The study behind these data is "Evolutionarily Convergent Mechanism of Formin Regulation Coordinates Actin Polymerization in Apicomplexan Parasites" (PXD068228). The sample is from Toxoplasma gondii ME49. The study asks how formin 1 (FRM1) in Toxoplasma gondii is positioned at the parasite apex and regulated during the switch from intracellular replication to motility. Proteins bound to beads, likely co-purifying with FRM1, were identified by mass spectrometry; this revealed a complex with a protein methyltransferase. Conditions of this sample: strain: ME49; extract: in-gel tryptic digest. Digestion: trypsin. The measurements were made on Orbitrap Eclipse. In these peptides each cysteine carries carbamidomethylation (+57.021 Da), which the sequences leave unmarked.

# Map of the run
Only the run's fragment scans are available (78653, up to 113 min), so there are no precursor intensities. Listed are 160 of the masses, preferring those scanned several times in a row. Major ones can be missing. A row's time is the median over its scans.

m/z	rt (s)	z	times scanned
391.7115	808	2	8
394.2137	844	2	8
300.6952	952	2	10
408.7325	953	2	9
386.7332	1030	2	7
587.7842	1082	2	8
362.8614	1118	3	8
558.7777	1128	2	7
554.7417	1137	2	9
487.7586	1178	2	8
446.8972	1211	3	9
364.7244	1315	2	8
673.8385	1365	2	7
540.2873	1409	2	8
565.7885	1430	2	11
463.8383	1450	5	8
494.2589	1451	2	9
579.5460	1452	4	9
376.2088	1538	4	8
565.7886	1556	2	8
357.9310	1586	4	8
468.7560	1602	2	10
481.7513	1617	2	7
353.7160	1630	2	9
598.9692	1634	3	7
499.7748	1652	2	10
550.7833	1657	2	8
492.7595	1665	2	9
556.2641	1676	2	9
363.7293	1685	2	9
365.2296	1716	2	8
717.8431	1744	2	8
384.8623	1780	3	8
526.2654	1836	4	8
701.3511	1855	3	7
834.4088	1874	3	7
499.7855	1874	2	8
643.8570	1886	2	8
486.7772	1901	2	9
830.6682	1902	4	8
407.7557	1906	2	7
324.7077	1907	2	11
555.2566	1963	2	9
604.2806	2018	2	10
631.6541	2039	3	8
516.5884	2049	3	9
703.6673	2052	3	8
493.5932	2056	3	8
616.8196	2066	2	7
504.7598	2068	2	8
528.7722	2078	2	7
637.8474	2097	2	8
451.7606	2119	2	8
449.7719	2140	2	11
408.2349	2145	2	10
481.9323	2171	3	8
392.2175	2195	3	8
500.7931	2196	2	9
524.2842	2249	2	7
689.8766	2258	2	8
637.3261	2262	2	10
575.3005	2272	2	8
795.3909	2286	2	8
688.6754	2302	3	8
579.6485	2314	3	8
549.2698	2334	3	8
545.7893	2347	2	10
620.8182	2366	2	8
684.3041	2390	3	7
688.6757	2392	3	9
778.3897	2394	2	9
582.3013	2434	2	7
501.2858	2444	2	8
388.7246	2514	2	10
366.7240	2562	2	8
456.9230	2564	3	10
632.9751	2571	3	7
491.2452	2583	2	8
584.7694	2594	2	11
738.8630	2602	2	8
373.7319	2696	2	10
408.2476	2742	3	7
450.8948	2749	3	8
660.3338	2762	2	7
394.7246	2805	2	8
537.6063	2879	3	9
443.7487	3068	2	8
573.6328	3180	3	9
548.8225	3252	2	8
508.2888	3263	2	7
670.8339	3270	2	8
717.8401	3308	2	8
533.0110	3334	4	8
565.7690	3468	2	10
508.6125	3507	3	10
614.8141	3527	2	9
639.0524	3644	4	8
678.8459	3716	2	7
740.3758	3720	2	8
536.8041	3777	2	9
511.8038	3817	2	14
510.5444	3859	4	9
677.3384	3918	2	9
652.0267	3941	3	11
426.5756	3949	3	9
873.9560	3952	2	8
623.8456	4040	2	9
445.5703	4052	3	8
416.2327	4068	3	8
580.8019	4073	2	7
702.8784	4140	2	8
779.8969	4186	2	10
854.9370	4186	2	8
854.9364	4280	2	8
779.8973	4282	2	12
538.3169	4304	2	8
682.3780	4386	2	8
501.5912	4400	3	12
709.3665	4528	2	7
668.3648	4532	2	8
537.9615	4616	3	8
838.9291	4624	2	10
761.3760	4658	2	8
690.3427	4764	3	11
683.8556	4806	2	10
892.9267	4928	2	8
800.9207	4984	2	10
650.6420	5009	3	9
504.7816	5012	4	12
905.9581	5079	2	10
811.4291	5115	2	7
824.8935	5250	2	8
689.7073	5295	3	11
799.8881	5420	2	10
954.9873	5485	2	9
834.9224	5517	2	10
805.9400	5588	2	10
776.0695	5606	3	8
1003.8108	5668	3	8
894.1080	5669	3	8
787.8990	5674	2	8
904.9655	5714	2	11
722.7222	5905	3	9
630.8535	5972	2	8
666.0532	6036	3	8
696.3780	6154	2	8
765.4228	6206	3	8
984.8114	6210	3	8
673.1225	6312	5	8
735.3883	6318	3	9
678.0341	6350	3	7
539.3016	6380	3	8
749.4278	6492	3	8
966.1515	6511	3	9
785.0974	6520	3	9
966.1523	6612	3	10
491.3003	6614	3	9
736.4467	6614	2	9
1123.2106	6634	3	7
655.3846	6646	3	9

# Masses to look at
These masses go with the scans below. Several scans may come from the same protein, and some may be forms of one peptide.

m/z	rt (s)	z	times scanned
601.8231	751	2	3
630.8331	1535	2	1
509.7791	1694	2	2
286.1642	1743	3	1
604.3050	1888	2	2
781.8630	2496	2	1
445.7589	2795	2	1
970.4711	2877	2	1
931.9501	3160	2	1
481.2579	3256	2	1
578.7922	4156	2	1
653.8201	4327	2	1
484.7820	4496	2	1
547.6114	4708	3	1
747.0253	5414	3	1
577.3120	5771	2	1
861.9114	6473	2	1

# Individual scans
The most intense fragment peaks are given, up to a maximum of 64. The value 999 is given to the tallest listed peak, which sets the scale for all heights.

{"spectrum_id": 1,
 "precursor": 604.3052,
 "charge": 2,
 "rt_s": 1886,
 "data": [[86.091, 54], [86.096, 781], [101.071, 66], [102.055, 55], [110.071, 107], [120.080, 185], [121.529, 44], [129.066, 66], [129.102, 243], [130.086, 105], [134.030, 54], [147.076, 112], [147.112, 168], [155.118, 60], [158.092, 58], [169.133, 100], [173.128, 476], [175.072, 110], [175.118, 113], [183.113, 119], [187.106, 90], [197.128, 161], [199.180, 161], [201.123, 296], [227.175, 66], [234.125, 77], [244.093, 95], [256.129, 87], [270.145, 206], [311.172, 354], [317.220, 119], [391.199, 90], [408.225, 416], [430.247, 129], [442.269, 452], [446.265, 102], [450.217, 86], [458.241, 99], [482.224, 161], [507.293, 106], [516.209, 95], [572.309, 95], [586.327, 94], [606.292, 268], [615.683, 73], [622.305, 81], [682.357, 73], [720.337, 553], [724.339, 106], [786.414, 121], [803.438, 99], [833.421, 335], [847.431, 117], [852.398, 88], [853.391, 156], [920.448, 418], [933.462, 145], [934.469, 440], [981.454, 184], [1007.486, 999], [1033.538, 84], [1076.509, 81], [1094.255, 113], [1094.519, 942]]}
Fragment assignments: y9 = 1007.486, y10 = 1094.519, imm. L/I = 86.096, y6 = 720.337, a2 = 173.128, y8 = 920.448, y7 = 833.421, b2 = 201.123, y5 = 606.292, y1-H2O = 129.102, b3-H2O = 270.145, y1 = 147.112, b2-H2O = 183.113, y3 = 317.220, SS-CO internal = 147.076, SS internal = 175.072, y1-NH3 = 130.086, y4 = 446.265, y10-H2O = 1076.509, imm. E = 102.055
Likeliest peptide: ISSSLNCEGIK
Probability: 99%
Other contenders: nothing close

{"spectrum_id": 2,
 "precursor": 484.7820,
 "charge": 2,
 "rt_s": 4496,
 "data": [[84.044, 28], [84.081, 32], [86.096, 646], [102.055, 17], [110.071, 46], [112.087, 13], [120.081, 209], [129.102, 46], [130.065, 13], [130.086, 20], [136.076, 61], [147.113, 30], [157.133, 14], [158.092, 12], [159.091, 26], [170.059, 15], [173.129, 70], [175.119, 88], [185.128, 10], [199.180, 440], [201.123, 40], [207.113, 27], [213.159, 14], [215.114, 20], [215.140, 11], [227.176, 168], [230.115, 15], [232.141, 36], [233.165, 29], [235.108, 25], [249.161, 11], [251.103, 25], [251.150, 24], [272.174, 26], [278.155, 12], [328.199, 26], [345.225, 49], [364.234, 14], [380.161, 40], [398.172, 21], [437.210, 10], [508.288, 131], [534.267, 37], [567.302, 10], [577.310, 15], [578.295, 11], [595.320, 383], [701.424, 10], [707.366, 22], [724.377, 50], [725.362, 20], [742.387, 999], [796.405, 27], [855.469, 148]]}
Fragment assignments: y6 = 742.387, imm. L/I = 86.096, a2 = 199.180, y5 = 595.320, imm. F = 120.081, b2 = 227.176, y7 = 855.469, y4 = 508.288, y1 = 175.119, imm. Y = 136.076, y6-H2O = 724.377, y3 = 345.225, FSY-H2O internal = 380.161, y2 = 232.141, FS-CO internal = 207.113, y3-NH3 = 328.199, SY internal = 251.103, FS internal = 235.108, FSY internal = 398.172, y2-NH3 = 215.114, y6-NH3 = 725.362, y5-H2O = 577.310, imm. R-NH3 = 112.087, y1-NH3 = 158.092, y5-NH3 = 578.295
Likeliest peptide: LLFSYIGR
Probability: 99%
Other contenders: nothing close

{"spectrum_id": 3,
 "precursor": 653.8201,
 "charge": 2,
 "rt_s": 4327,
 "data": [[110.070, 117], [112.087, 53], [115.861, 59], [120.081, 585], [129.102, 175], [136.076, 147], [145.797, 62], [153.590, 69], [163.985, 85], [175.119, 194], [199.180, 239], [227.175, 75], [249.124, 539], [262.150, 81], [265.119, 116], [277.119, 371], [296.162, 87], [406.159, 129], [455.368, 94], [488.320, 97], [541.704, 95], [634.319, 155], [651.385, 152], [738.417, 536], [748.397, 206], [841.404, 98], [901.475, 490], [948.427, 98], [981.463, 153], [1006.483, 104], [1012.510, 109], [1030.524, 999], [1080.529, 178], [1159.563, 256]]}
Fragment assignments: y8 = 1030.524, imm. F = 120.081, a2 = 249.124, y6 = 738.417, y7 = 901.475, b2 = 277.119, y9 = 1159.563, LL-CO internal = 199.180, y1 = 175.119, y5 = 651.385, imm. Y = 136.076, b3 = 406.159, y8-H2O = 1012.510, y4 = 488.320, y2 = 262.150, LL internal = 227.175, imm. R-NH3 = 112.087
Likeliest peptide: FEEYSYLLSR
Probability: 99%
Other contenders: nothing close

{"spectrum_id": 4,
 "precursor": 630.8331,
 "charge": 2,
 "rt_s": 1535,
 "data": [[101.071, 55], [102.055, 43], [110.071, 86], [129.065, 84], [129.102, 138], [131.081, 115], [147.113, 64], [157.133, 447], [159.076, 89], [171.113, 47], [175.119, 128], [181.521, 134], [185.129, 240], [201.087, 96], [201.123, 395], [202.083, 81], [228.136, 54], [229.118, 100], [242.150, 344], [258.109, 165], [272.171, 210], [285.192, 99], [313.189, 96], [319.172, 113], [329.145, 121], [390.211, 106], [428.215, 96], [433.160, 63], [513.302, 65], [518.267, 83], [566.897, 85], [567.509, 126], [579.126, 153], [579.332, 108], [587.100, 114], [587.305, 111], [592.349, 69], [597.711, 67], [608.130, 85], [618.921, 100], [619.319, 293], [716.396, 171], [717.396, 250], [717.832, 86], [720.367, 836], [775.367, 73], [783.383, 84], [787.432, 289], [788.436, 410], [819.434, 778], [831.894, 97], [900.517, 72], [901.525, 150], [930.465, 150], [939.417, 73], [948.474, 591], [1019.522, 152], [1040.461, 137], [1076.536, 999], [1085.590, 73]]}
Fragment assignments: y11 = 1076.536, y7 = 720.367, y8 = 819.434, y9 = 948.474, a2 = 157.133, VT internal = 201.123, b3 = 242.150, y6 = 619.319, b2 = 185.129, GAE internal = 258.109, y10 = 1019.522, y9-H2O = 930.465, y1 = 175.119, y3 = 319.172, y4 = 390.211, EV internal = 229.118, a4 = 285.192, AE internal = 201.087, b4 = 313.189, GA internal = 129.065, y5 = 518.267, imm. Q = 101.071, LG internal = 171.113, imm. E = 102.055
Likeliest peptide: ALGAEVTTQAGSR
Probability: 99%
Other contenders: nothing close

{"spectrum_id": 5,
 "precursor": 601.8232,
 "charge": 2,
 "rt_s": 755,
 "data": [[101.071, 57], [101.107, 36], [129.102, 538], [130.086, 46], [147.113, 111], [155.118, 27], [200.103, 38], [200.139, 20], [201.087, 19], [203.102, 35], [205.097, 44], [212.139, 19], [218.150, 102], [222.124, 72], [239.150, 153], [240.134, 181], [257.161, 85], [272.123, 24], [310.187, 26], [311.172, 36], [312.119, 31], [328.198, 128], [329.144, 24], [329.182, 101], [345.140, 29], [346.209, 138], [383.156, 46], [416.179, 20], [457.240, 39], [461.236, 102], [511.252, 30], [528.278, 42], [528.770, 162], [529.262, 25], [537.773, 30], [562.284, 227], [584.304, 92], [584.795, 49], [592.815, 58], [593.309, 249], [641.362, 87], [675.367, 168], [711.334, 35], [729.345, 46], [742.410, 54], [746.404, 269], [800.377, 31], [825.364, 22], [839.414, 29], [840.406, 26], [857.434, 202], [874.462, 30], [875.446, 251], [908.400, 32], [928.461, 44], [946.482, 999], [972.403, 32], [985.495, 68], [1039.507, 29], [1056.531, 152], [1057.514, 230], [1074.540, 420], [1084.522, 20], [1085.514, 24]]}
Fragment assignments: y1-H2O = 129.102, p-NH3 2+ = 593.309, y9-NH3 = 857.434, b11 2+ = 528.770, b11 = 1056.531, GAKA internal = 328.198, y1 = 147.113, y2 = 218.150, b3 = 329.182, y7-NH3 = 641.362, GAK internal = 257.161, b10 = 985.495, p-H2O 2+ = 592.815, a1 = 101.071, b7 = 729.345, y1-NH3 = 130.086, b3-H2O = 311.172, imm. K = 101.107, b7-H2O = 711.334, y9 = 874.462, b11-NH3 = 1039.507, SPSG internal = 329.144, SPS internal = 272.123, y2-H2O = 200.139
Likeliest peptide: QSLESPSGAKAK
Probability: 65%
Other contenders: nothing close

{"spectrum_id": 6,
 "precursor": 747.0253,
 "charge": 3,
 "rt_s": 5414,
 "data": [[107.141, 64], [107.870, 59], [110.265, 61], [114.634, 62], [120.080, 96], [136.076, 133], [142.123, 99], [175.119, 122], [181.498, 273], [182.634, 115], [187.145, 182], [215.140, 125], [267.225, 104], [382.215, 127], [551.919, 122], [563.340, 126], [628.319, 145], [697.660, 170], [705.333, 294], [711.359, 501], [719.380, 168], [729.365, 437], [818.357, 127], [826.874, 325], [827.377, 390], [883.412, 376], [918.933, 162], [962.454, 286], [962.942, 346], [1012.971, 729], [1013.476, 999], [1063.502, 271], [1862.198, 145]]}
Fragment assignments: y18 2+ M+1 = 1013.476, y18 2+ = 1012.971, y14 2+ M+1 = 827.377, y15 2+ = 883.412, y14 2+ = 826.874, y12 2+ = 705.333, y17 2+ = 962.454, y19 2+ = 1063.502, a2 = 187.145, y16 2+ = 918.933, y14-NH3 2+ = 818.357, y5 = 563.340, b2 = 215.140, y1 = 175.119, imm. F = 120.080
Likeliest peptide: LTTSAIQDAMDREEDLFAGR
Probability: 90%
Other contenders: nothing close

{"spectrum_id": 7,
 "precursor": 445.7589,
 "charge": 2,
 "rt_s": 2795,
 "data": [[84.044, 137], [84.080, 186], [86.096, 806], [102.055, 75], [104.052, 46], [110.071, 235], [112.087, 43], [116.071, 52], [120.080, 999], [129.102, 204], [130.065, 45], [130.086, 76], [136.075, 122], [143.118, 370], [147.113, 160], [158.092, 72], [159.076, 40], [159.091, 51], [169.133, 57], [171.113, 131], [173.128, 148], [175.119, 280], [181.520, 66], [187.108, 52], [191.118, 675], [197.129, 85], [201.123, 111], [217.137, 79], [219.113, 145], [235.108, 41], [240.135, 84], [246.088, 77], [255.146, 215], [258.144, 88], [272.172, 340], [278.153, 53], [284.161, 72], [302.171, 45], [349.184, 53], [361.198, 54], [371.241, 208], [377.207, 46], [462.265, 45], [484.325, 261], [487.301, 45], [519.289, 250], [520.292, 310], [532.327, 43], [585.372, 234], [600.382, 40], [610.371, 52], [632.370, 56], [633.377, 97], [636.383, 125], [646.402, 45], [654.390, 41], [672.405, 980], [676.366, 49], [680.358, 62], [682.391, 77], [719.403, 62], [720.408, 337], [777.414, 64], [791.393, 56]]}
Fragment assignments: imm. F = 120.080, y6 = 672.405, imm. L/I = 86.096, a2 = 191.118, y2 = 272.172, y1 = 175.119, y4 = 484.325, y5 = 585.372, y2-NH3 = 255.146, y3 = 371.241, b2 = 219.113, VP internal = 197.129, y1-NH3 = 158.092, STL-H2O internal = 284.161, VP-CO internal = 169.133, a3 = 278.153, STL internal = 302.171, imm. R-NH3 = 112.087, FS internal = 235.108, y6-H2O = 654.390
Likeliest peptide: AFSTLVPR
Probability: 99%
Other contenders: nothing close

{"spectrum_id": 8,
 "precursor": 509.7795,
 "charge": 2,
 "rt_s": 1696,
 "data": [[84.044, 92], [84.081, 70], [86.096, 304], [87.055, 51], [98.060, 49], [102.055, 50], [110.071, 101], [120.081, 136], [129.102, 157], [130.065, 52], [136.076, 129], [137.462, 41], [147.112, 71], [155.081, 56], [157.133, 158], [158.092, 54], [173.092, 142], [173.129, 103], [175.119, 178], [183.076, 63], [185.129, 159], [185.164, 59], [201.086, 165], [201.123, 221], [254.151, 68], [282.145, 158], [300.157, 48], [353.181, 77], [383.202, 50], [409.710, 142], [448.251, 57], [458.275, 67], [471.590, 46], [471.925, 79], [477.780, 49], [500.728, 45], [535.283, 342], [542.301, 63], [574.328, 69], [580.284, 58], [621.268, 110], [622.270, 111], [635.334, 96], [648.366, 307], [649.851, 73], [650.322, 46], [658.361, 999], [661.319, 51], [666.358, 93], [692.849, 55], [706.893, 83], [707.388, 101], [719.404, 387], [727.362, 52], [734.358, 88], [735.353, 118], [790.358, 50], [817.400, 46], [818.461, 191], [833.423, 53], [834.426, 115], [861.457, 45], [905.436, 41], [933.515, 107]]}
Fragment assignments: y7 = 719.404, y5 = 535.283, y6 = 648.366, imm. L/I = 86.096, y1 = 175.119, b2 = 201.086, b3-H2O = 282.145, a2 = 173.092, imm. E-H2O = 84.044, b4-H2O = 353.181, b2-H2O = 183.076, y4 = 448.251, y1-NH3 = 158.092, b8-H2O = 727.362, a1 = 102.055, b3 = 300.157
Likeliest peptide: EAVALSSSVR
Probability: 99%
Other contenders: nothing close

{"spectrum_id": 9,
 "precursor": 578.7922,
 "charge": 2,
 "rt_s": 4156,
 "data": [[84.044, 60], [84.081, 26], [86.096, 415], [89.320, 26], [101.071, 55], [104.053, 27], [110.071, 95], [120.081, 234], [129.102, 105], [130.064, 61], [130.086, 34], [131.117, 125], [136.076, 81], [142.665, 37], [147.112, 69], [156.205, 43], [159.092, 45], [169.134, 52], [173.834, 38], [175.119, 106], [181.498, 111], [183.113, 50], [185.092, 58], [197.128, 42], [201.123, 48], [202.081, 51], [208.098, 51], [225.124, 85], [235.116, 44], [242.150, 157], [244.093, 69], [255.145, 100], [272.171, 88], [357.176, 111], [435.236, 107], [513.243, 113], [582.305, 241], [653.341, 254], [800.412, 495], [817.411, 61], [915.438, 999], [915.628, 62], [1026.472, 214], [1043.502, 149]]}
Fragment assignments: y7 = 915.438, y6 = 800.412, imm. L/I = 86.096, y5 = 653.341, y4 = 582.305, imm. F = 120.081, y8-NH3 = 1026.472, b2 = 242.150, y8 = 1043.502, y8-H2O 2+ = 513.243, b3 = 357.176, y3 = 435.236, y1 = 175.119, y2-NH3 = 255.145, y2 = 272.171, b2-NH3 = 225.124, imm. Y = 136.076, QD internal = 244.093, imm. Q-NH3 = 84.044, imm. Q = 101.071
Likeliest peptide: IQDFAFYPR
Probability: 99%
Other contenders: nothing close

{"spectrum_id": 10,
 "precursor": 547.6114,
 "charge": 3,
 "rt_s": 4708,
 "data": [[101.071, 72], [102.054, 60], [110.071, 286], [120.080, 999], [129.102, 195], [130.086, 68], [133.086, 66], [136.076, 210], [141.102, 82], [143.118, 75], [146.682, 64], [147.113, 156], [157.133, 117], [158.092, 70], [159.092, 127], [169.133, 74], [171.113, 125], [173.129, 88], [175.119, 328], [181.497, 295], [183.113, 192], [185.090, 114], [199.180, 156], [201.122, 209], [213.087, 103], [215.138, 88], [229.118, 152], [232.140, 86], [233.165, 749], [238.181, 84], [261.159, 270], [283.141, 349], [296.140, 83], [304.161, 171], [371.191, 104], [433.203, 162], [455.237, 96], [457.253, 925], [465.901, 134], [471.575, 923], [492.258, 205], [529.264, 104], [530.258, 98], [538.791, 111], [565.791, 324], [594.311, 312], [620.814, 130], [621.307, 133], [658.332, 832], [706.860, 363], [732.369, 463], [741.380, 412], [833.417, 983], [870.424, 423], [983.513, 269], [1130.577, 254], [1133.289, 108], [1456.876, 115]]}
Fragment assignments: imm. F = 120.080, y4 = 457.253, y12 3+ = 471.575, FL-CO internal = 233.165, y7 = 870.424, y6 = 741.380, y12 2+ = 706.860, PGQ internal = 283.141, y1 = 175.119, y9 2+ = 565.791, y5 = 594.311, imm. H = 110.071, FL internal = 261.159, y8 = 983.513, y9 = 1130.577, a2 = 201.122, y8 2+ = 492.258, b2 = 229.118, y10-NH3 2+ = 621.307, y10-H2O 2+ = 620.814, DP-CO internal = 185.090, y6 2+ = 371.191, DP internal = 213.087, y2 = 232.140, imm. Q = 101.071, y1-NH3 = 158.092, imm. E = 102.054
Likeliest peptide: IDPGQFLEFHPQGR
Probability: 99%
Other contenders: nothing close

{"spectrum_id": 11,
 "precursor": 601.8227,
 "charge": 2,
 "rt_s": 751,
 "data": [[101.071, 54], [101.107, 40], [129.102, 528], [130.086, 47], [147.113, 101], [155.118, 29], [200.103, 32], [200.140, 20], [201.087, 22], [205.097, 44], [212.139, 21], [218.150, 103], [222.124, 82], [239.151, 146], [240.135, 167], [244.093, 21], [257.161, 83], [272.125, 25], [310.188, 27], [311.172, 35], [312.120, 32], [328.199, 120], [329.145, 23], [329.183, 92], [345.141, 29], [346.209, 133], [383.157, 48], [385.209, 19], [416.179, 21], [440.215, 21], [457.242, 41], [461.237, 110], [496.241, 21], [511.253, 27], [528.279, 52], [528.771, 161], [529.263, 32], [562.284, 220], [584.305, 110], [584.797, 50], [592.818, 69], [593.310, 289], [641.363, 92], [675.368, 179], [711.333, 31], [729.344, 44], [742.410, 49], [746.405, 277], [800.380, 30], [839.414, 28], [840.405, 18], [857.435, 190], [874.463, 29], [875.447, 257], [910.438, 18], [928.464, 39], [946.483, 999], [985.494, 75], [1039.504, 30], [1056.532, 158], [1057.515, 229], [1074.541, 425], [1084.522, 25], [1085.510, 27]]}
Fragment assignments: y1-H2O = 129.102, p-NH3 2+ = 593.310, y9-NH3 = 857.435, b11 2+ = 528.771, b11 = 1056.532, GAKA internal = 328.199, y2 = 218.150, y1 = 147.113, b3 = 329.183, y7-NH3 = 641.363, GAK internal = 257.161, b10 = 985.494, p-H2O 2+ = 592.818, a1 = 101.071, y1-NH3 = 130.086, b7 = 729.344, imm. K = 101.107, b3-H2O = 311.172, b7-H2O = 711.333, b11-NH3 = 1039.504, y9 = 874.463, SPS internal = 272.125, SPSG internal = 329.145, b4-H2O = 440.215, y2-H2O = 200.140
Likeliest peptide: QSLESPSGAKAK
Probability: 90%
Other contenders: nothing close

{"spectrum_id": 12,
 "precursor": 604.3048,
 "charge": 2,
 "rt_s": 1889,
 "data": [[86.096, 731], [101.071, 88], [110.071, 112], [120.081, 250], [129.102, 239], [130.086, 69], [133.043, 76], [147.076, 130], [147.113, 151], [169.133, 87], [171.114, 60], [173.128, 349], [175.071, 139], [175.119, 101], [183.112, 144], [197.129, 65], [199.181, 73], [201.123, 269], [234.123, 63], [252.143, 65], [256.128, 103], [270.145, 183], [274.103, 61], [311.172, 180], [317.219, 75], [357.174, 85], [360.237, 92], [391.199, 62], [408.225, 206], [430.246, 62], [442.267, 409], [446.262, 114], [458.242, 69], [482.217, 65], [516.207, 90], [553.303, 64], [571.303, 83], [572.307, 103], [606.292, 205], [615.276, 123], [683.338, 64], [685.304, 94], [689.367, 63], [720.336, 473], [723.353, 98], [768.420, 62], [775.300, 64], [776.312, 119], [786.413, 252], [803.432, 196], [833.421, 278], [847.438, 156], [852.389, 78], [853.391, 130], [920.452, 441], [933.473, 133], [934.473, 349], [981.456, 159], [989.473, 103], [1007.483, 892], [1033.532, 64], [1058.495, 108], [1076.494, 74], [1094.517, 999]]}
The same precursor as scan 1 and at about the same time. Recurring here: that scan's y3, y4, y5, y6, y7, y8, y9 and y10.
Fragment assignments: y10 = 1094.517, y9 = 1007.483, imm. L/I = 86.096, y6 = 720.336, y8 = 920.452, a2 = 173.128, y7 = 833.421, b2 = 201.123, y1-H2O = 129.102, y5 = 606.292, b3-H2O = 270.145, y1 = 147.113, b2-H2O = 183.112, SS internal = 175.071, SS-CO internal = 147.076, y4 = 446.262, y9-H2O = 989.473, b4-H2O = 357.174, imm. C(cam) = 133.043, y3 = 317.219, y1-NH3 = 130.086, GI internal = 171.114
Likeliest peptide: ISSSLNCEGIK
Probability: 99%
Other contenders: nothing close
Likely co-fragmented peptide: RDDEVCFTPVDDGKR (3+), giving y1 = 175.119, y3 = 360.237, b4 = 516.207, b5 = 615.276, b6 = 775.300, y7 = 786.413

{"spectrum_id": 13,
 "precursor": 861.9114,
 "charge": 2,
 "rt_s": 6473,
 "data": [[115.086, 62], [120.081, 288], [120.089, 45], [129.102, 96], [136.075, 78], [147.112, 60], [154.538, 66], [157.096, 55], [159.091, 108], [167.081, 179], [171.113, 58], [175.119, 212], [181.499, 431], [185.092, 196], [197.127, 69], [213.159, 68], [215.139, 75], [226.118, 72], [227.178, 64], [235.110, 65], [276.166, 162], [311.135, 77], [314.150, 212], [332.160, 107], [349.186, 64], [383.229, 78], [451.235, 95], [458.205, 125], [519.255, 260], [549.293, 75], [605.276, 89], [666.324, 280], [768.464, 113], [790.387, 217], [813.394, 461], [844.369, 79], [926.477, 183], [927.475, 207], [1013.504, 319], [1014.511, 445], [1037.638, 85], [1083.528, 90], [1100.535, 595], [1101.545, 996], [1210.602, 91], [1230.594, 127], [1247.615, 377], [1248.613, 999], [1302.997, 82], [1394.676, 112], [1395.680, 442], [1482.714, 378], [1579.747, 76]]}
Fragment assignments: y10 = 1100.535, y7 = 813.394, y11 = 1247.615, y9 = 1013.504, imm. F = 120.081, y6 = 666.324, y5 = 519.255, y1 = 175.119, PSF-H2O internal = 314.150, y8 M+1 = 927.475, y8 = 926.477, y2 = 276.166, y11-NH3 = 1230.594, b5-H2O = 458.205, y12 = 1394.676, PSF internal = 332.160, y10-NH3 = 1083.528, b6-H2O = 605.276, b4-H2O = 311.135
Likeliest peptide: GSPSFFSSLFFGGETR
Probability: 99%
Other contenders: nothing close

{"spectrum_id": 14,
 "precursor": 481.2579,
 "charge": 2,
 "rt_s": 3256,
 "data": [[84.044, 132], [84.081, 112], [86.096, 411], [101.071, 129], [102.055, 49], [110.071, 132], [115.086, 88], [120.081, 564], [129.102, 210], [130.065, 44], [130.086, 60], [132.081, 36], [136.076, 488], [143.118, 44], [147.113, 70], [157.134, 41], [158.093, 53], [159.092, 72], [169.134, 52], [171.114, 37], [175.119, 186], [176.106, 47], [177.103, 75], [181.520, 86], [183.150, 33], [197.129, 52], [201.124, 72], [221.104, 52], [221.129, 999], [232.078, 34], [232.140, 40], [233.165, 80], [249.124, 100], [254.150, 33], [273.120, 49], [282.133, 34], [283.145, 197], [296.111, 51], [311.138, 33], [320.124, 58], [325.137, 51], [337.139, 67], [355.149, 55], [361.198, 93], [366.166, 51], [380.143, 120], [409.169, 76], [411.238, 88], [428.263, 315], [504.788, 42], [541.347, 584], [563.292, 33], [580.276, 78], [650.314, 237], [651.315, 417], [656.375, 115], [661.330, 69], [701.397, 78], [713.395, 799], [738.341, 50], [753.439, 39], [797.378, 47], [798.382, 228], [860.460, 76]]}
Fragment assignments: a2 = 221.129, y7 = 713.395, y5 = 541.347, imm. F = 120.081, imm. L/I = 86.096, y4 = 428.263, y1 = 175.119, y6 = 656.375, b2 = 249.124, y4-NH3 = 411.238, y8 = 860.460, FGD internal = 320.124, y1-NH3 = 158.093, PV-CO internal = 169.134, PV internal = 197.129, y2 = 232.140, PVG internal = 254.150
Likeliest peptide: TFGDLPVGR
Probability: 99%
Other contenders: nothing close

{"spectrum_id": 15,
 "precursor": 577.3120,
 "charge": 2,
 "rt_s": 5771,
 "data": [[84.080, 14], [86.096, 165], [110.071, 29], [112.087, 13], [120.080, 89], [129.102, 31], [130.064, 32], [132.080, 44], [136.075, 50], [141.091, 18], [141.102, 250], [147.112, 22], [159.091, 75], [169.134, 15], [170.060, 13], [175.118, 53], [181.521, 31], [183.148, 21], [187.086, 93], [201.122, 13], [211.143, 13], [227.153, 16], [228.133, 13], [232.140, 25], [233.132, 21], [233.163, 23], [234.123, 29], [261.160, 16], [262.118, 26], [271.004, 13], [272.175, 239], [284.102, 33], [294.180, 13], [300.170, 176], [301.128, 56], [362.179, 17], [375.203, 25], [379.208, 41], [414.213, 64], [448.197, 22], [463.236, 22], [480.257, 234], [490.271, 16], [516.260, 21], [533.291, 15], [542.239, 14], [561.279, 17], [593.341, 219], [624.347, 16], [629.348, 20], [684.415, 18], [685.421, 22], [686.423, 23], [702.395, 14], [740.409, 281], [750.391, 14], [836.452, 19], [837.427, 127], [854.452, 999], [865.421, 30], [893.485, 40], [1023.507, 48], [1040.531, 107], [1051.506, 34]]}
Fragment assignments: y7 = 854.452, y6 = 740.409, a2 = 272.175, y4 = 480.257, y5 = 593.341, b2 = 300.170, imm. L/I = 86.096, y7-NH3 = 837.427, y8 = 1040.531, imm. F = 120.080, imm. W = 159.091, b3 = 414.213, WN internal = 301.128, y1 = 175.118, y8-NH3 = 1023.507, y3 = 379.208, NF-CO internal = 234.123, NF internal = 262.118, NFI internal = 375.203, y2 = 232.140, FI-CO internal = 233.163, WNF internal = 448.197, y3-NH3 = 362.179, b4 = 561.279, FI internal = 261.160, imm. R-NH3 = 112.087
Likeliest peptide: LWNFITFGR
Probability: 99%
Other contenders: nothing close

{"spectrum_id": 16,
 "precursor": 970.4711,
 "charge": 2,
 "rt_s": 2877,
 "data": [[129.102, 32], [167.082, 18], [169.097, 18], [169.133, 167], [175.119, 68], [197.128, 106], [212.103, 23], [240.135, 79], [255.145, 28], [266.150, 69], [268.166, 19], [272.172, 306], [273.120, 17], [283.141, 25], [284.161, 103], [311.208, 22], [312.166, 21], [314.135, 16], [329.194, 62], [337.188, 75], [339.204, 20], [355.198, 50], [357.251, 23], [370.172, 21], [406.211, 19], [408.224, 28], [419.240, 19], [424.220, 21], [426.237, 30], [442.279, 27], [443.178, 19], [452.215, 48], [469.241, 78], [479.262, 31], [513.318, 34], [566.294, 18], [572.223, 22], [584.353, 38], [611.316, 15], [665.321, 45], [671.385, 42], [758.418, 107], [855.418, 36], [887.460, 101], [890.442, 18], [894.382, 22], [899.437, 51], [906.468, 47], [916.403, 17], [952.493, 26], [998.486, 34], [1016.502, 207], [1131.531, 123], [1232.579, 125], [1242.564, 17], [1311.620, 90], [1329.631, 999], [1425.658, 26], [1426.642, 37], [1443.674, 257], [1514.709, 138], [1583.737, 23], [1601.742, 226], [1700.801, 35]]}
Fragment assignments: y13 = 1329.631, y2 = 272.172, y14 = 1443.674, y16 = 1601.742, y10 = 1016.502, PV-CO internal = 169.133, y15 = 1514.709, y12 = 1232.579, y11 = 1131.531, y8 = 758.418, PV internal = 197.128, PVS internal = 284.161, y9 = 887.460, y13-H2O = 1311.620, b3 = 240.135, PVSAN internal = 469.241, PVS-H2O internal = 266.150, y1 = 175.119, y3 = 329.194, y18 2+ = 899.437, APVS internal = 355.198, y13 2+ = 665.321, y7 = 671.385, y6 = 584.353, y14-NH3 = 1426.642, y17 = 1700.801, y5 = 513.318, y10-H2O = 998.486, b6-H2O = 479.262, b5 = 426.237, y2-NH3 = 255.145, b5-H2O = 408.224, y4 = 442.279, y14-H2O = 1425.658, ANP internal = 283.141, y16-H2O = 1583.737, NP internal = 212.103, a4 = 311.208, PTDEE internal = 572.223, y3-NH3 = 312.166, SANP internal = 370.172, b4 = 339.204, APV internal = 268.166, PTDE internal = 443.178, PVSANP internal = 566.294, AP internal = 169.097, SAN internal = 273.120, PTD internal = 314.135, b7 = 611.316
Likeliest peptide: AAPVSANPTDEESSAALGPR
Probability: 99%
Other contenders: nothing close

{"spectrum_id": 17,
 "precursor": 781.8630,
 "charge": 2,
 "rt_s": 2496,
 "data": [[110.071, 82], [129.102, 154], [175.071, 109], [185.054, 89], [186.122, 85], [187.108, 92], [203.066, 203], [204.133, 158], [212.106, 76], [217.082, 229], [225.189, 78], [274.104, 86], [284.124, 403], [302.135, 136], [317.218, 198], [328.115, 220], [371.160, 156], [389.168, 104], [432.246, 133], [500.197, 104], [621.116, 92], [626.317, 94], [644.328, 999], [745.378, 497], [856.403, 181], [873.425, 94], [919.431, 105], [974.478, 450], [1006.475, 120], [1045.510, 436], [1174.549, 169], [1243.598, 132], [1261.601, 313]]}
Fragment assignments: y6 = 644.328, y7 = 745.378, y9 = 974.478, y10 = 1045.510, b3-H2O = 284.124, y12 = 1261.601, SE internal = 217.082, PDD internal = 328.115, b2 = 203.066, y3 = 317.218, y8-NH3 = 856.403, y11 = 1174.549, y2 = 204.133, b4-H2O = 371.160, y1-H2O = 129.102, b3 = 302.135, y4 = 432.246, y12-H2O = 1243.598, a2 = 175.071, b5-H2O = 500.197, b4 = 389.168, y8 = 873.425, y6-H2O = 626.317, y2-NH3 = 187.108, b2-H2O = 185.054, y2-H2O = 186.122
Likeliest peptide: DSVSEATQTPDDLGK
Probability: 99%
Other contenders: nothing close

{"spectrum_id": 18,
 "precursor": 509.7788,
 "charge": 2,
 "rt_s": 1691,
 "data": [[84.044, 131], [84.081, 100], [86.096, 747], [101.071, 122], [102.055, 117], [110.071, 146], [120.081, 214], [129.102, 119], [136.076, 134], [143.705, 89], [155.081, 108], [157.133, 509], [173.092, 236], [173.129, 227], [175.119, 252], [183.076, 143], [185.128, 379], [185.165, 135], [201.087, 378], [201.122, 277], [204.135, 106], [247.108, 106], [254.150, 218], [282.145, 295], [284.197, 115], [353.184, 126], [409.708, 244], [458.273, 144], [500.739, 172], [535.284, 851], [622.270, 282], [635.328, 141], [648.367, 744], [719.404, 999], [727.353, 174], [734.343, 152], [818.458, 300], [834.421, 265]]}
Same precursor as scan 8 and at about the same time. The peaks in common include that scan's b2, y1, y5, y6 and y7.
Fragment assignments: y7 = 719.404, y5 = 535.284, imm. L/I = 86.096, y6 = 648.367, AL-CO internal = 157.133, AL internal = 185.128, b2 = 201.087, b3-H2O = 282.145, LS internal = 201.122, y1 = 175.119, a2 = 173.092, LS-CO internal = 173.129, b2-H2O = 183.076, imm. E-H2O = 84.044, b4-H2O = 353.184, a1 = 102.055, VAL internal = 284.197
Likeliest peptide: EAVALSSSVR
Probability: 99%
Other contenders: nothing close

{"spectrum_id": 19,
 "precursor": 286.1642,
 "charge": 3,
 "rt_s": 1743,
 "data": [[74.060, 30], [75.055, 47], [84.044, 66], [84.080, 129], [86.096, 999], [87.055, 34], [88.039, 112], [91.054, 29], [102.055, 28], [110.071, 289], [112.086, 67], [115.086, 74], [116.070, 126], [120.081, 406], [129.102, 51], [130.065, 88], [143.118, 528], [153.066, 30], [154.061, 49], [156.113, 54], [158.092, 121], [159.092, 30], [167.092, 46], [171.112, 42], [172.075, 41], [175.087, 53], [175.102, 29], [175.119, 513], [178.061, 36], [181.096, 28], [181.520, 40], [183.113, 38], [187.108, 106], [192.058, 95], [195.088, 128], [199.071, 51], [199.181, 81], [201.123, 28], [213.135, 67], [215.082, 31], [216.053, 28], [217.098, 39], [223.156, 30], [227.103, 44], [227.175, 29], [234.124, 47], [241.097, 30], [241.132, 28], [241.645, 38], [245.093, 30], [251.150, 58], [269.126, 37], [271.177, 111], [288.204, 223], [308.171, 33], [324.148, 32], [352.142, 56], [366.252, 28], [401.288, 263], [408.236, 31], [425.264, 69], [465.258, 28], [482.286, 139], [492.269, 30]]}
Fragment assignments: imm. L/I = 86.096, y1 = 175.119, imm. F = 120.081, imm. H = 110.071, y2 = 288.204, y4 = 482.286, GH internal = 195.088, y1-NH3 = 158.092, y2-NH3 = 271.177, y3 = 425.264, imm. R-NH3 = 112.086, y3 2+ = 213.135, HL internal = 251.150, GH-CO internal = 167.092, y4 2+ = 241.645, imm. N = 87.055, GHL internal = 308.171, y3-NH3 = 408.236, HL-CO internal = 223.156, y4-NH3 = 465.258
Likeliest peptide: LNFGHLR
Probability: 90%
Other contenders: nothing close

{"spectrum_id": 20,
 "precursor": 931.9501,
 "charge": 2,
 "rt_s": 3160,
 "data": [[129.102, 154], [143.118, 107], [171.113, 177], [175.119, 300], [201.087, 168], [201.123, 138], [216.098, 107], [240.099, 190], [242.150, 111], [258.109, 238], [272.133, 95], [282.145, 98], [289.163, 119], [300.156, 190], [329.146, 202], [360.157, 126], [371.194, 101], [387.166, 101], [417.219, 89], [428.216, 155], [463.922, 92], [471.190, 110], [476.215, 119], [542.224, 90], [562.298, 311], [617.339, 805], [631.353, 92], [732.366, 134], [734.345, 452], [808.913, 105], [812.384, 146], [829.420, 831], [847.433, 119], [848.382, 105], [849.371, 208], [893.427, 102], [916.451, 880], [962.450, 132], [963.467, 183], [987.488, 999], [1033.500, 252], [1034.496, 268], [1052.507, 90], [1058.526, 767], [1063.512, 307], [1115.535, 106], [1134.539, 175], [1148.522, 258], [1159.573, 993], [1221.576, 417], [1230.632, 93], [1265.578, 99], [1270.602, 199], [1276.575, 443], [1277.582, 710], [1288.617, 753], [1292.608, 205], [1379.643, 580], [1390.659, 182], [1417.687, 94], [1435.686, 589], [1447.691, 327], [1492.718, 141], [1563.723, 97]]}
Fragment assignments: y9 = 987.488, y11 = 1159.573, y8 = 916.451, y7 = 829.420, y5 = 617.339, y10 = 1058.526, y12 = 1288.617, y13 = 1435.686, y1 = 175.119, EQ internal = 258.109, AEQ internal = 329.146, y12-H2O = 1270.602, EQ-H2O internal = 240.099, b3 = 300.156, b2 = 171.113, AE internal = 201.087, b4 = 428.216, y7-NH3 = 812.384, SL internal = 201.123, y6 = 732.366, y2 = 289.163, AEQF internal = 476.215, LQ internal = 242.150, a2 = 143.118, b3-H2O = 282.145, y2-NH3 = 272.133, y13-H2O = 1417.687, y3 = 417.219
Likeliest peptide: VAEQFETAASPDSLQNR
Probability: 99%
Other contenders: nothing close

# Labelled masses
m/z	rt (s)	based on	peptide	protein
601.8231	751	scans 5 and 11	QSLESPSGAKAK	Chorein N-terminal domain-containing protein (S8F1T0)
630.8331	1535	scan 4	ALGAEVTTQAGSR	Chorein N-terminal domain-containing protein (S8F1T0)
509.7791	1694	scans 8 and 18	EAVALSSSVR	Chorein N-terminal domain-containing protein (S8F1T0)
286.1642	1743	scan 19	LNFGHLR	Chorein N-terminal domain-containing protein (S8F1T0)
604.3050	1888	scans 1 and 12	ISSSLNCEGIK	Chorein N-terminal domain-containing protein (S8F1T0)
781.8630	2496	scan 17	DSVSEATQTPDDLGK	Chorein N-terminal domain-containing protein (S8F1T0)
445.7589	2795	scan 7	AFSTLVPR	Chorein N-terminal domain-containing protein (S8F1T0)
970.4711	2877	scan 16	AAPVSANPTDEESSAALGPR	Chorein N-terminal domain-containing protein (S8F1T0)
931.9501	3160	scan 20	VAEQFETAASPDSLQNR	Chorein N-terminal domain-containing protein (S8F1T0)
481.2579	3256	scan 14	TFGDLPVGR	Chorein N-terminal domain-containing protein (S8F1T0)
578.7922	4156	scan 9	IQDFAFYPR	Chorein N-terminal domain-containing protein (S8F1T0)
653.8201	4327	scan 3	FEEYSYLLSR	Chorein N-terminal domain-containing protein (S8F1T0)
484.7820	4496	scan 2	LLFSYIGR	Chorein N-terminal domain-containing protein (S8F1T0)
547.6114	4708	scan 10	IDPGQFLEFHPQGR	Chorein N-terminal domain-containing protein (S8F1T0)
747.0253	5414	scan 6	LTTSAIQDAMDREEDLFAGR	Chorein N-terminal domain-containing protein (S8F1T0)
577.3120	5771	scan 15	LWNFITFGR	Chorein N-terminal domain-containing protein (S8F1T0)
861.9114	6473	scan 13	GSPSFFSSLFFGGETR	Chorein N-terminal domain-containing protein (S8F1T0)

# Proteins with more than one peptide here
- Scans 1, 2, 3, 4, 6, 7, 8, 9, 10, 11, 12, 13, 14, 15, 16, 17, 18, 19 and 20: 17 peptides of Chorein N-terminal domain-containing protein (TGME49_306020, S8F1T0). These scans cover residues 57-64, 1345-1359, 1436-1444, 1649-1664, 1829-1854, 3125-3141, 3473-3492, 3758-3777, 4615-4623, 5615-5627, 5899-5908, 6289-6297, 6402-6415, 6627-6638 and 8211-8220 of its 8847 residues. Scan 5 may belong here too.